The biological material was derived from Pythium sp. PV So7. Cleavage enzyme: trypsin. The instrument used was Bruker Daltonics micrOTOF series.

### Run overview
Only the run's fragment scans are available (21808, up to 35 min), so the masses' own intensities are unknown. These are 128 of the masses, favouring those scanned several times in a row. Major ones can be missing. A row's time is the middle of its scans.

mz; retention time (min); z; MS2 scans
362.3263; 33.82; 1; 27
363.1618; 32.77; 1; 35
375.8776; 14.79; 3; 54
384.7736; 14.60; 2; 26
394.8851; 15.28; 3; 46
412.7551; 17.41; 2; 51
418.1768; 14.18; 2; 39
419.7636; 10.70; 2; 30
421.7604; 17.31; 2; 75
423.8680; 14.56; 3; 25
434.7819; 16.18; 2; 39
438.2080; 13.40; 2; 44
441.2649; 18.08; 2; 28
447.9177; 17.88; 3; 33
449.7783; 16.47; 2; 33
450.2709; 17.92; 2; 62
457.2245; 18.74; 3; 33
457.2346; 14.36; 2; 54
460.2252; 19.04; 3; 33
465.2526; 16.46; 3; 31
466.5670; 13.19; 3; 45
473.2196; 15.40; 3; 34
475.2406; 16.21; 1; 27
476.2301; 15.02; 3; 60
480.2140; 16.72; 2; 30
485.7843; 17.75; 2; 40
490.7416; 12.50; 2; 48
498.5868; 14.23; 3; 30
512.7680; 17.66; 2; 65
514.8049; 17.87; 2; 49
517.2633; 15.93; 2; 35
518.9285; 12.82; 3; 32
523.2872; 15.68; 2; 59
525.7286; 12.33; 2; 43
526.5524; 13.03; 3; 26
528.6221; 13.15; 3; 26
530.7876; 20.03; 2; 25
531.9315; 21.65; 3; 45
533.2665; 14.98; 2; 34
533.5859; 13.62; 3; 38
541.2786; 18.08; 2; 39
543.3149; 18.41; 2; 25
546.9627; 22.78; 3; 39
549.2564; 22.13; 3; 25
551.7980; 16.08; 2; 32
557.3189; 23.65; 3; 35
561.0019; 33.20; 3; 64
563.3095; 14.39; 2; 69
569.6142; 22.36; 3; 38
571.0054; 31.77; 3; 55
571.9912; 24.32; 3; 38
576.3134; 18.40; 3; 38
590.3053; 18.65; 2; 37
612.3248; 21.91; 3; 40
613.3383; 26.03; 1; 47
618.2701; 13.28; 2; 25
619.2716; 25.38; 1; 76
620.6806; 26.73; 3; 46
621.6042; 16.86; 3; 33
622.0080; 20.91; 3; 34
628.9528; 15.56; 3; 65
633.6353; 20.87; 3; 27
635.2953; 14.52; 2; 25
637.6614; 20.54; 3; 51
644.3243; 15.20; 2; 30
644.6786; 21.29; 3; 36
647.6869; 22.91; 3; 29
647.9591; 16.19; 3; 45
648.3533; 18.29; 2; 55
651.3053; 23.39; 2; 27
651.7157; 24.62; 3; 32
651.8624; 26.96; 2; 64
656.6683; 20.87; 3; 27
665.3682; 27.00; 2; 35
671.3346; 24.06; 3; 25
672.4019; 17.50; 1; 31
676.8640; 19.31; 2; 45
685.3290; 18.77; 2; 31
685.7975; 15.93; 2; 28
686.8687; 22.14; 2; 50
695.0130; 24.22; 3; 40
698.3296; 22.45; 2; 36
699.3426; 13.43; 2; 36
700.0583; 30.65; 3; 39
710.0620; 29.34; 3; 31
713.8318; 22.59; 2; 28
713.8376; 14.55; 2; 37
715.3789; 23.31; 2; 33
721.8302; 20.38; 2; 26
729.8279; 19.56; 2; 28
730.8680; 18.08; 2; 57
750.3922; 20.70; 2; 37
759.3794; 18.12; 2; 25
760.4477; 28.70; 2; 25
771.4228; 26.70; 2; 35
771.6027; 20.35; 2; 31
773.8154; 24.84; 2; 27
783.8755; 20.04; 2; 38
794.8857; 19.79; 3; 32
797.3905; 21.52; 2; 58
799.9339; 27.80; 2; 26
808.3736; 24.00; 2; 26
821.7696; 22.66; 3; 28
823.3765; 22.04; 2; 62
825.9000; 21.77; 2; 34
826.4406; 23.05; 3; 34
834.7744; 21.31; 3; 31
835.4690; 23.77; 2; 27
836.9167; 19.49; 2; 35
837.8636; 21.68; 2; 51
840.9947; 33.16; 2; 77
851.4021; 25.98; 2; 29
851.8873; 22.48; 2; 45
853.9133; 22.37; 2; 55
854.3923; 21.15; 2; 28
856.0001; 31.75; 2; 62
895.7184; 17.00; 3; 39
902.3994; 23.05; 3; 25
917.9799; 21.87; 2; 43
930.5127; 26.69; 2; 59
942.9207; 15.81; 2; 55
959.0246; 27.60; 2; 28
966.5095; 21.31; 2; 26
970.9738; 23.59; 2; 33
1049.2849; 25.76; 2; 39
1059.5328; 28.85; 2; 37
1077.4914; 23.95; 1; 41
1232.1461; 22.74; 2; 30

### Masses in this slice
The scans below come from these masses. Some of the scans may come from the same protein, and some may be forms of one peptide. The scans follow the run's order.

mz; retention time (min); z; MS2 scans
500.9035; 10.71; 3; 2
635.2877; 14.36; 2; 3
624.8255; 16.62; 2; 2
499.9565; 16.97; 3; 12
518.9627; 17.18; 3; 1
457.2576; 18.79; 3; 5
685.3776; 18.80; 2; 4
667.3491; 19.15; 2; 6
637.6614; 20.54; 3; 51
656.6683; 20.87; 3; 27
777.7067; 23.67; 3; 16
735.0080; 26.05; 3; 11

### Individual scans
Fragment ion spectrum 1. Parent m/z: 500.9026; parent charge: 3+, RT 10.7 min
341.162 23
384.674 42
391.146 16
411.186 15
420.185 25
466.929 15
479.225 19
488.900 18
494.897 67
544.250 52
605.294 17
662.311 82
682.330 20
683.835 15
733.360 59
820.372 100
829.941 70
Labelled peaks:
m/z 605.294: y(5)
m/z 662.311: y(6) +G
m/z 733.360: y(7) +A
m/z 820.372: y(8) +S
m/z 479.225: y(9)++ +H
m/z 544.250: b(5)
m/z 341.162: b(6)++ +H
m/z 384.674: b(7)++ +S
m/z 420.185: b(8)++ +A
m/z 411.186: b(8)-H2O++
m/z 494.897: parent-H2O+++
Putative peptide: HSGYVHSAGTEEAR
Reliability: good, 90%
Alternatives: none
From: Tyrosine aminotransferase (P43SY_003509, A0AAD5LUP5, Pythium insidiosum)

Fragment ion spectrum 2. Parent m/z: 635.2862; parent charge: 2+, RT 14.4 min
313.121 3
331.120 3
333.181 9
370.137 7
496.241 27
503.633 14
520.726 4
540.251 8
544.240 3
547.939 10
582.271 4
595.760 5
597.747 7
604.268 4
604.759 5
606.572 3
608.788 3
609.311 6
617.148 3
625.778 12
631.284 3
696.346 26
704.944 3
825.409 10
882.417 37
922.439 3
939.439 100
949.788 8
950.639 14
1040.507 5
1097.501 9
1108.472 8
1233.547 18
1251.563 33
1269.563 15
Labelled peaks:
m/z 333.181: y(3) +GEK
m/z 496.241: y(4) +Y
m/z 696.346: y(6) +SI
m/z 825.409: y(7) +E
m/z 882.417: y(8) +G
m/z 939.439: y(9) +G
m/z 1040.507: y(10) +T
m/z 1097.501: y(11) +G
m/z 331.120: b(4)
m/z 540.251: y(11)-H2O++
m/z 370.137: b(5)-H2O
m/z 1269.563: parent
Putative peptide: GDGTGGESIYGEK
Reliability: firm, 99%
Alternatives: none
From: peptidylprolyl isomerase (Poli38472_005974, A0A8K1FMQ7, Pythium oligandrum)

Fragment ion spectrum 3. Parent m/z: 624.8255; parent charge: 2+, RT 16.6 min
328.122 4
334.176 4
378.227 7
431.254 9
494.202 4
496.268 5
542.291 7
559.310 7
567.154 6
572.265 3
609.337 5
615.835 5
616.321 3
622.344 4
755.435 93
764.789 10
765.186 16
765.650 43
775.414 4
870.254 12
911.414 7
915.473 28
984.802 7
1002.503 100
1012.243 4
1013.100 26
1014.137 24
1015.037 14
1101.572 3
Labelled peaks:
m/z 431.254: y(4)
m/z 559.310: y(5) +Q
m/z 755.435: y(7) +PV
m/z 378.227: y(7)++
m/z 915.473: y(8) +C[Carbamidomethyl]
m/z 1002.503: y(9) +S
m/z 1101.572: y(10) +V
m/z 334.176: b(3) +FVS
m/z 494.202: b(4) +C[Carbamidomethyl]
m/z 542.291: y(5)-NH3
m/z 616.321: parent-NH3++
m/z 609.337: PVQGNI internal
Putative peptide: FVSC[Carbamidomethyl]PVQGNIK
Reliability: firm, 99%
Alternatives: none
From: Expansin-like EG45 domain-containing protein (P43SY_006266, A0AAD5LHK2, Pythium insidiosum)

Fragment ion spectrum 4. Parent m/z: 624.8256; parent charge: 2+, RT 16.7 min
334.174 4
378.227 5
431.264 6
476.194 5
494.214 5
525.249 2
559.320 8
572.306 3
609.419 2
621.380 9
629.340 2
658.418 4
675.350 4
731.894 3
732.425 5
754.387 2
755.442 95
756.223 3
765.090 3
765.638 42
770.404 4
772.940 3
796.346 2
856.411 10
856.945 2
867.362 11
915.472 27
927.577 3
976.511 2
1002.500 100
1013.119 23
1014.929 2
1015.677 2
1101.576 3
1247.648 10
Same precursor as scan 3 and at about the same time. Shared peaks include that scan's b(4), y(4), y(5), y(7), y(7)++, y(8), y(9) and y(10).
Labelled peaks:
m/z 431.264: y(4)
m/z 559.320: y(5) +Q
m/z 755.442: y(7) +PV
m/z 378.227: y(7)++
m/z 915.472: y(8) +C[Carbamidomethyl]
m/z 1002.500: y(9) +S
m/z 1101.576: y(10) +V
m/z 334.174: b(3) +FVS
m/z 494.214: b(4) +C[Carbamidomethyl]
m/z 476.194: b(4)-H2O
Putative peptide: FVSC[Carbamidomethyl]PVQGNIK
Reliability: firm, 99%
Alternatives: none
From: Expansin-like EG45 domain-containing protein (P43SY_006266, A0AAD5LHK2, Pythium insidiosum)

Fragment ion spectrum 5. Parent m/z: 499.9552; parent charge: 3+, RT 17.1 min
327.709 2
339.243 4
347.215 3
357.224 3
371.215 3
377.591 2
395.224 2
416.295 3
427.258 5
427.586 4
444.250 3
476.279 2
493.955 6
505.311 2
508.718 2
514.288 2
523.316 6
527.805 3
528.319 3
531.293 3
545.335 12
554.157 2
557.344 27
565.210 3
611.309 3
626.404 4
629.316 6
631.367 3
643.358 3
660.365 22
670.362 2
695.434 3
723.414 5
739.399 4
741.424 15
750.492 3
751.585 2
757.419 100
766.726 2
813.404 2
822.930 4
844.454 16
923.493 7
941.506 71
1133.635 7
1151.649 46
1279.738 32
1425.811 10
Labelled peaks:
m/z 416.295: y(3) +LRK
m/z 545.335: y(4) +E
m/z 660.365: y(5) +D
m/z 757.419: y(6) +P
m/z 844.454: y(7) +S
m/z 941.506: y(8) +P
m/z 527.805: y(9)++ +L
m/z 1151.649: y(10) +P
m/z 1279.738: y(11) +K
m/z 557.344: b(5)
m/z 327.709: b(6)++ +P
m/z 741.424: b(7) +S
m/z 371.215: b(7)++
m/z 528.319: y(4)-NH3
m/z 739.399: y(6)-H2O
m/z 923.493: y(8)-H2O
m/z 1133.635: y(10)-H2O
m/z 631.367: y(11)-H2O++
m/z 723.414: b(7)-H2O
m/z 493.955: parent-H2O+++
Putative peptide: AFKPLPSPDELRK
Reliability: firm, 99%
Alternatives: none
From: Uncharacterized protein (P43SY_010798, A0AAD5LQD8, Pythium insidiosum)

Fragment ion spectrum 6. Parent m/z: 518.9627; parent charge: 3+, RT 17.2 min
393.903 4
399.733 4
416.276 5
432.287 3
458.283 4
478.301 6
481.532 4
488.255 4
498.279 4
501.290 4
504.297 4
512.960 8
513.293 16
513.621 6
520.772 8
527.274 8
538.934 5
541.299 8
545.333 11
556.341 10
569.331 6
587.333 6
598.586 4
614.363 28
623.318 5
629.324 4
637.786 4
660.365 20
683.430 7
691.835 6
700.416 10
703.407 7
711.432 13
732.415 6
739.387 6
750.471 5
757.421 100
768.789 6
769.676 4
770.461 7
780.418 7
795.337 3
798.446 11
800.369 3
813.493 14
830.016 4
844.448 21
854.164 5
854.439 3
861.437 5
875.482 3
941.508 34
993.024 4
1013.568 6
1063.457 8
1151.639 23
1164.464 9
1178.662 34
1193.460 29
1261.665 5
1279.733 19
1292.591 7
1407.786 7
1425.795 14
Relative to scan 5, the neutral mass is about 57.02 Da heavier. The peaks in common include that scan's y(4), y(5), y(6), y(7), y(8), y(10) and y(11). Shifted by that mass, divided by the ion's charge: scan 5's b(5) to 614.363, b(7) to 798.446, b(7)++ to 399.733.
Labelled peaks:
m/z 545.333: y(4)
m/z 660.365: y(5) +D
m/z 757.421: y(6) +P
m/z 844.448: y(7) +S
m/z 941.508: y(8) +P
m/z 1151.639: y(10) +PL
m/z 1279.733: y(11) +K
m/z 501.290: b(4)
m/z 614.363: b(5) +L
m/z 711.432: b(6) +P
m/z 798.446: b(7) +S
m/z 399.733: b(7)++
m/z 512.960: parent-H2O+++
m/z 513.293: parent-NH3+++
Putative peptide: [Carbamidomethyl]-AFKPLPSPDELRK
Reliability: fair, 65%
Alternatives: none of these (speculative, 35%)
From: Uncharacterized protein (P43SY_010798, A0AAD5LQD8, Pythium insidiosum), if the peptide is right

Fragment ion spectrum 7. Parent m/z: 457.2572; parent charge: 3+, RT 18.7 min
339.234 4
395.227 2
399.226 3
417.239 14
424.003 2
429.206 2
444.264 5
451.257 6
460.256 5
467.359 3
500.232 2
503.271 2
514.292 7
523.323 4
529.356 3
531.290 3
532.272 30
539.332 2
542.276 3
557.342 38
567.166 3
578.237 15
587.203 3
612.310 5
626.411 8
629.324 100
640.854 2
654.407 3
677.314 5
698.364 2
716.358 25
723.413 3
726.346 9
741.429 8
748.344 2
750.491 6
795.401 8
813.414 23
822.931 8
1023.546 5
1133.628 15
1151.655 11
Compared with scan 5, this peptide measures about 128.09 Da lighter. Recurring here: scan 5's b(5) and b(7). Shifted by that mass: scan 5's y(4) to 417.239 (y(3) here), y(5) to 532.272 (y(4) here), y(6) to 629.324 (y(5) here), y(7) to 716.358 (y(6) here), y(8) to 813.414 (y(7) here).
Labelled peaks:
m/z 417.239: y(3) +ELR
m/z 532.272: y(4) +D
m/z 629.324: y(5) +P
m/z 716.358: y(6) +S
m/z 813.414: y(7) +P
m/z 1023.546: y(9) +PL
m/z 1151.655: y(10) +K
m/z 444.264: b(4)
m/z 557.342: b(5) +L
m/z 654.407: b(6) +P
m/z 741.429: b(7) +S
m/z 612.310: y(5)-NH3
m/z 795.401: y(7)-H2O
m/z 503.271: y(9)-H2O++
m/z 1133.628: y(10)-H2O
m/z 640.854: y(11)-H2O++
m/z 539.332: b(5)-H2O
m/z 723.413: b(7)-H2O
m/z 451.257: parent-H2O+++
m/z 395.227: PLPS internal
Putative peptide: AFKPLPSPDELR
Reliability: firm, 99%
Alternatives: none
From: Uncharacterized protein (P43SY_010798, A0AAD5LQD8, Pythium insidiosum)

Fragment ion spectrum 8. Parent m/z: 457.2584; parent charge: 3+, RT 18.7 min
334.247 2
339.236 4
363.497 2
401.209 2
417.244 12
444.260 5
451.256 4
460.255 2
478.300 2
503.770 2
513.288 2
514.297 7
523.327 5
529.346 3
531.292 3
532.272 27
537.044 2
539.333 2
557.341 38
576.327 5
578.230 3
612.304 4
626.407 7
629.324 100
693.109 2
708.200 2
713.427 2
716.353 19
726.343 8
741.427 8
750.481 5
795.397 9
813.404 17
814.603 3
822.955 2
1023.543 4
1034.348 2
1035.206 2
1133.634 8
Same precursor as scan 7 and at about the same time. Recurring here: scan 7's b(5), b(7), y(3), y(4), y(5), y(6), y(7) and y(9).
Labelled peaks:
m/z 417.244: y(3) +ELR
m/z 532.272: y(4) +D
m/z 629.324: y(5) +P
m/z 716.353: y(6) +S
m/z 813.404: y(7) +P
m/z 1023.543: y(9) +PL
m/z 576.327: y(10)++ +K
m/z 444.260: b(4)
m/z 557.341: b(5) +L
m/z 741.427: b(7) +PS
m/z 612.304: y(5)-NH3
m/z 795.397: y(7)-H2O
m/z 1133.634: y(10)-H2O
m/z 539.333: b(5)-H2O
m/z 529.346: a(5)
m/z 339.236: KPL internal
Putative peptide: AFKPLPSPDELR
Reliability: firm, 99%
Alternatives: none
From: Uncharacterized protein (P43SY_010798, A0AAD5LQD8, Pythium insidiosum)

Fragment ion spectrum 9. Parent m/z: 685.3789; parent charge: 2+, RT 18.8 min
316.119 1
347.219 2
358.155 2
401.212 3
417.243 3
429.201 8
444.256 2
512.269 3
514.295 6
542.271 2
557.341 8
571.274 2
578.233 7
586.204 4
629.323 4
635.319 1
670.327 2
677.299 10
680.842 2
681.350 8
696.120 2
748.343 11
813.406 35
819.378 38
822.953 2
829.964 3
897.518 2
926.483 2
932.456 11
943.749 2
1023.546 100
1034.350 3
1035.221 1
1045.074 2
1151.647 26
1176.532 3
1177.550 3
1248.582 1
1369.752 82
Same neutral mass as scan 7, at another charge and at about the same time. The peaks in common include that scan's b(4), b(5), y(3), y(5), y(7), y(9) and y(10).
Labelled peaks:
m/z 417.243: y(3) +ELR
m/z 629.323: y(5) +PD
m/z 813.406: y(7) +PS
m/z 926.483: y(8) +L
m/z 1023.546: y(9) +P
m/z 512.269: y(9)++
m/z 1151.647: y(10) +K
m/z 444.256: b(4)
m/z 557.341: b(5) +L
Putative peptide: AFKPLPSPDELR
Reliability: firm, 99%
Alternatives: none
From: Uncharacterized protein (P43SY_010798, A0AAD5LQD8, Pythium insidiosum)

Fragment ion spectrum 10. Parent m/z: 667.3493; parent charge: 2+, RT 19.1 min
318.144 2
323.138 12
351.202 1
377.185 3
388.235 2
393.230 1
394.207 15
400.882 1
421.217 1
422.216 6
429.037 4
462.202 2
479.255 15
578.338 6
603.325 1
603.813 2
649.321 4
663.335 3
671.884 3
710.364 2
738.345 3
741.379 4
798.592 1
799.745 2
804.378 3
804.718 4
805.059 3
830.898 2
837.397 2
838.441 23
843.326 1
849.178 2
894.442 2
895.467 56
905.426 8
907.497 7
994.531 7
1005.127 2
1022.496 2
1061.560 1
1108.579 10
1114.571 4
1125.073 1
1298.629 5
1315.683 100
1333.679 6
Labelled peaks:
m/z 351.202: y(3) +GFK
m/z 479.255: y(5) +GA
m/z 578.338: y(6) +V
m/z 741.379: y(7) +Y
m/z 838.441: y(8) +P
m/z 895.467: y(9) +G
m/z 994.531: y(10) +V
m/z 1108.579: y(11) +N
m/z 603.325: y(12)++ +P
m/z 323.138: b(3)-NH3
m/z 421.217: b(4)-H2O
m/z 738.345: b(7)-H2O
m/z 894.442: b(9)-H2O
m/z 1022.496: b(11)-H2O
m/z 1333.679: parent
m/z 318.144: GPY internal
Putative peptide: QPNVGPYVGAGFK
Reliability: firm, 99%
Alternatives: none
From: Uncharacterized protein (P43SY_010798, A0AAD5LQD8, Pythium insidiosum)

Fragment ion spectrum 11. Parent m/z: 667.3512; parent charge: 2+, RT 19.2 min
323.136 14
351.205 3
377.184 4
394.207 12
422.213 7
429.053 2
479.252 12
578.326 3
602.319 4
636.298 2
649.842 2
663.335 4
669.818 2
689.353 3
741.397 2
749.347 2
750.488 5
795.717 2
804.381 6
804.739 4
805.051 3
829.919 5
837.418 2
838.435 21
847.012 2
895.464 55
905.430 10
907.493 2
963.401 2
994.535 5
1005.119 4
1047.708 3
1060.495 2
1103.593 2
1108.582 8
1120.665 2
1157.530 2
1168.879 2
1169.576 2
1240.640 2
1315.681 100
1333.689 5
Same precursor as scan 10 and at about the same time. Shared peaks include scan 10's y(3), y(5), y(6), y(8), y(9), y(10) and y(11).
Labelled peaks:
m/z 351.205: y(3) +GFK
m/z 479.252: y(5) +GA
m/z 578.326: y(6) +V
m/z 741.397: y(7) +Y
m/z 838.435: y(8) +P
m/z 895.464: y(9) +G
m/z 994.535: y(10) +V
m/z 1108.582: y(11) +N
m/z 323.136: b(3)-NH3
m/z 837.418: b(8)-H2O
m/z 1169.576: b(12)-H2O
m/z 1333.689: parent
Putative peptide: QPNVGPYVGAGFK
Reliability: firm, 99%
Alternatives: none
From: Uncharacterized protein (P43SY_010798, A0AAD5LQD8, Pythium insidiosum)

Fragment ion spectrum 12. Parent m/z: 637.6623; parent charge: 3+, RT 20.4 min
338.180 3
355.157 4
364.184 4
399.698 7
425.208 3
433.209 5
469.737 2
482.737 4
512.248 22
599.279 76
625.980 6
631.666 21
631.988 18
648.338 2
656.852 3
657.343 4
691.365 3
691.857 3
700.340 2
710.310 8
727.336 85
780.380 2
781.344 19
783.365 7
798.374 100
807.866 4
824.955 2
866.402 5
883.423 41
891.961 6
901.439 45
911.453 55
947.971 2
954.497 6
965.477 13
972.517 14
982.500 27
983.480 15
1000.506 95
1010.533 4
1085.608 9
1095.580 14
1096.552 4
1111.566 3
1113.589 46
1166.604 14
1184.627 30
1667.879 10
Labelled peaks: nothing assigned
Putative peptide: unassigned

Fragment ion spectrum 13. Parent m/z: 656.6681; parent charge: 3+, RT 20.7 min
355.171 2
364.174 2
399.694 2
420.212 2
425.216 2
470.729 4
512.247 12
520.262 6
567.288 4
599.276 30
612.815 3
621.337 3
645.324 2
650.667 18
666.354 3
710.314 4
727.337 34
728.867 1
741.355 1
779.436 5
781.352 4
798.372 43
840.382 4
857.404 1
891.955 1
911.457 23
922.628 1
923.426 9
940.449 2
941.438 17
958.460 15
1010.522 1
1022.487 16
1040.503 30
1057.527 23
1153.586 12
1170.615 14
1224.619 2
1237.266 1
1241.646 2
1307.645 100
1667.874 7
Labelled peaks: nothing assigned
Putative peptide: none found

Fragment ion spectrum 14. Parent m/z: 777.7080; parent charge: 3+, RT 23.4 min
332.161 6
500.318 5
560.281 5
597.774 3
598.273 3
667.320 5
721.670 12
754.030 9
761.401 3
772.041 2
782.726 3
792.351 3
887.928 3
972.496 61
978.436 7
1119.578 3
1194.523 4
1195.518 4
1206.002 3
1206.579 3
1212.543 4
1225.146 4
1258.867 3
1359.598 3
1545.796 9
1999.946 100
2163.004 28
Labelled peaks:
m/z 500.318: y(4)
m/z 761.401: y(6) +TC[Carbamidomethyl]
m/z 972.496: y(8) +PN
m/z 1119.578: y(9) +F
m/z 560.281: y(9)++
m/z 1206.579: y(10) +S
m/z 1999.946: y(16)
m/z 667.320: y(16)+++
m/z 2163.004: y(17) +Y
m/z 721.670: y(17)+++
m/z 332.161: b(3) +APY
m/z 792.351: b(7)
m/z 978.436: b(8) +W
m/z 1212.543: b(10) +FS
m/z 1359.598: b(11) +F
m/z 1194.523: b(10)-H2O
m/z 772.041: parent-NH3+++
m/z 1195.518: b(10)-H2O isotope
Putative peptide: APYPEAYWFSFPNTC[Carbamidomethyl]PQKK
Reliability: firm, 99%
Alternatives: none
From: Uncharacterized protein (P43SY_010798, A0AAD5LQD8, Pythium insidiosum)

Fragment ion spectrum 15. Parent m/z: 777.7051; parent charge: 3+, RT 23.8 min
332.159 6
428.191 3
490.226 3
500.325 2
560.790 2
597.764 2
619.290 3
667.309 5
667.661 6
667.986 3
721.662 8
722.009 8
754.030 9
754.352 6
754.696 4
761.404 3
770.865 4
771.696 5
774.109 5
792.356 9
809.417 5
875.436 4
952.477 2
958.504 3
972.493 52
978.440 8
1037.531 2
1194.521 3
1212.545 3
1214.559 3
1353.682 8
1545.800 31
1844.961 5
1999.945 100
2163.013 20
Same precursor as scan 14 and at about the same time. The peaks in common include that scan's b(7), b(8), b(10), y(4), y(6), y(8), y(16) and y(17).
Labelled peaks:
m/z 500.325: y(4)
m/z 761.404: y(6) +TC[Carbamidomethyl]
m/z 875.436: y(7) +N
m/z 972.493: y(8) +P
m/z 1353.682: y(11) +FSF
m/z 1999.945: y(16)
m/z 2163.013: y(17) +Y
m/z 754.030: y(18)+++ +P
m/z 332.159: b(3) +APY
m/z 792.356: b(7)
m/z 978.440: b(8) +W
m/z 1212.545: b(10) +FS
m/z 1194.521: b(10)-H2O
m/z 771.696: parent-H2O+++
Putative peptide: APYPEAYWFSFPNTC[Carbamidomethyl]PQKK
Reliability: firm, 99%
Alternatives: none
From: Uncharacterized protein (P43SY_010798, A0AAD5LQD8, Pythium insidiosum)

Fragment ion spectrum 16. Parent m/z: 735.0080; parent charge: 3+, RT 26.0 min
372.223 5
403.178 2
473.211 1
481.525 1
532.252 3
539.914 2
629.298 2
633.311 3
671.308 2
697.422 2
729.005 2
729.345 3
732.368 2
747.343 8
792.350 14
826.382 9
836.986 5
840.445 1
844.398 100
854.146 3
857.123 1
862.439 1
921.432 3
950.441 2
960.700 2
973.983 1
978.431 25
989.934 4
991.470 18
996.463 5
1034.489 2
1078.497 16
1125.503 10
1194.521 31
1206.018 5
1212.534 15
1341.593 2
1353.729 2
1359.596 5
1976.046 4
Against scan 15, the neutral mass is about 128.09 Da lighter. The peaks in common include that scan's b(7), b(8) and b(10). Shifted by that mass: that scan's y(6) to 633.311 (y(5) here), y(7) to 747.343 (y(6) here), y(8) to 844.398 (y(7) here).
Labelled peaks:
m/z 372.223: y(3) +PQK
m/z 532.252: y(4) +C[Carbamidomethyl]
m/z 633.311: y(5) +T
m/z 747.343: y(6) +N
m/z 844.398: y(7) +P
m/z 991.470: y(8) +F
m/z 1078.497: y(9) +S
m/z 629.298: b(6)
m/z 792.350: b(7) +Y
m/z 978.431: b(8) +W
m/z 1125.503: b(9) +F
m/z 1212.534: b(10) +S
m/z 1359.596: b(11) +F
m/z 729.345: y(6)-H2O
m/z 826.382: y(7)-H2O
m/z 1194.521: b(10)-H2O
m/z 1341.593: b(11)-H2O
m/z 950.441: a(8)
m/z 729.005: parent-H2O+++
Putative peptide: APYPEAYWFSFPNTC[Carbamidomethyl]PQK
Reliability: firm, 99%
Alternatives: none
From: Uncharacterized protein (P43SY_010798, A0AAD5LQD8, Pythium insidiosum)

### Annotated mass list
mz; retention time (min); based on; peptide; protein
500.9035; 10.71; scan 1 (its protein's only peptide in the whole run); HSGYVHSAGTEEAR; Tyrosine aminotransferase (A0AAD5LUP5) (rests on one peptide)
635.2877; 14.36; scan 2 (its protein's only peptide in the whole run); GDGTGGESIYGEK; peptidylprolyl isomerase (A0A8K1FMQ7) (rests on one peptide)
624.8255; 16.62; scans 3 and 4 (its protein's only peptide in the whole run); FVSC[Carbamidomethyl]PVQGNIK; Expansin-like EG45 domain-containing protein (A0AAD5LHK2) (rests on one peptide)
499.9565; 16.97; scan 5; AFKPLPSPDELRK; Uncharacterized protein (A0AAD5LQD8)
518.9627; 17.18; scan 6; [Carbamidomethyl]-AFKPLPSPDELRK (uncertain); Uncharacterized protein (A0AAD5LQD8), if the peptide is right
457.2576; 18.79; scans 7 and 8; AFKPLPSPDELR; Uncharacterized protein (A0AAD5LQD8)
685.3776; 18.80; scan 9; AFKPLPSPDELR; Uncharacterized protein (A0AAD5LQD8)
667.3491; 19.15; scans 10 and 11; QPNVGPYVGAGFK; Uncharacterized protein (A0AAD5LQD8)
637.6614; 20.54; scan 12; unknown; -
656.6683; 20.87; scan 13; unknown; -
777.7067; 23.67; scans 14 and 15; APYPEAYWFSFPNTC[Carbamidomethyl]PQKK; Uncharacterized protein (A0AAD5LQD8)
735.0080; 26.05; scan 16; APYPEAYWFSFPNTC[Carbamidomethyl]PQK; Uncharacterized protein (A0AAD5LQD8)

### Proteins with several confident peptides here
- Scans 5, 7, 8, 9, 10, 11, 14, 15 and 16: 5 peptides of Uncharacterized protein (P43SY_010798, A0AAD5LQD8, Pythium insidiosum). These scans cover residues 4-16, 22-40 and 170-182 of its 193 residues. Scan 6 may belong here too.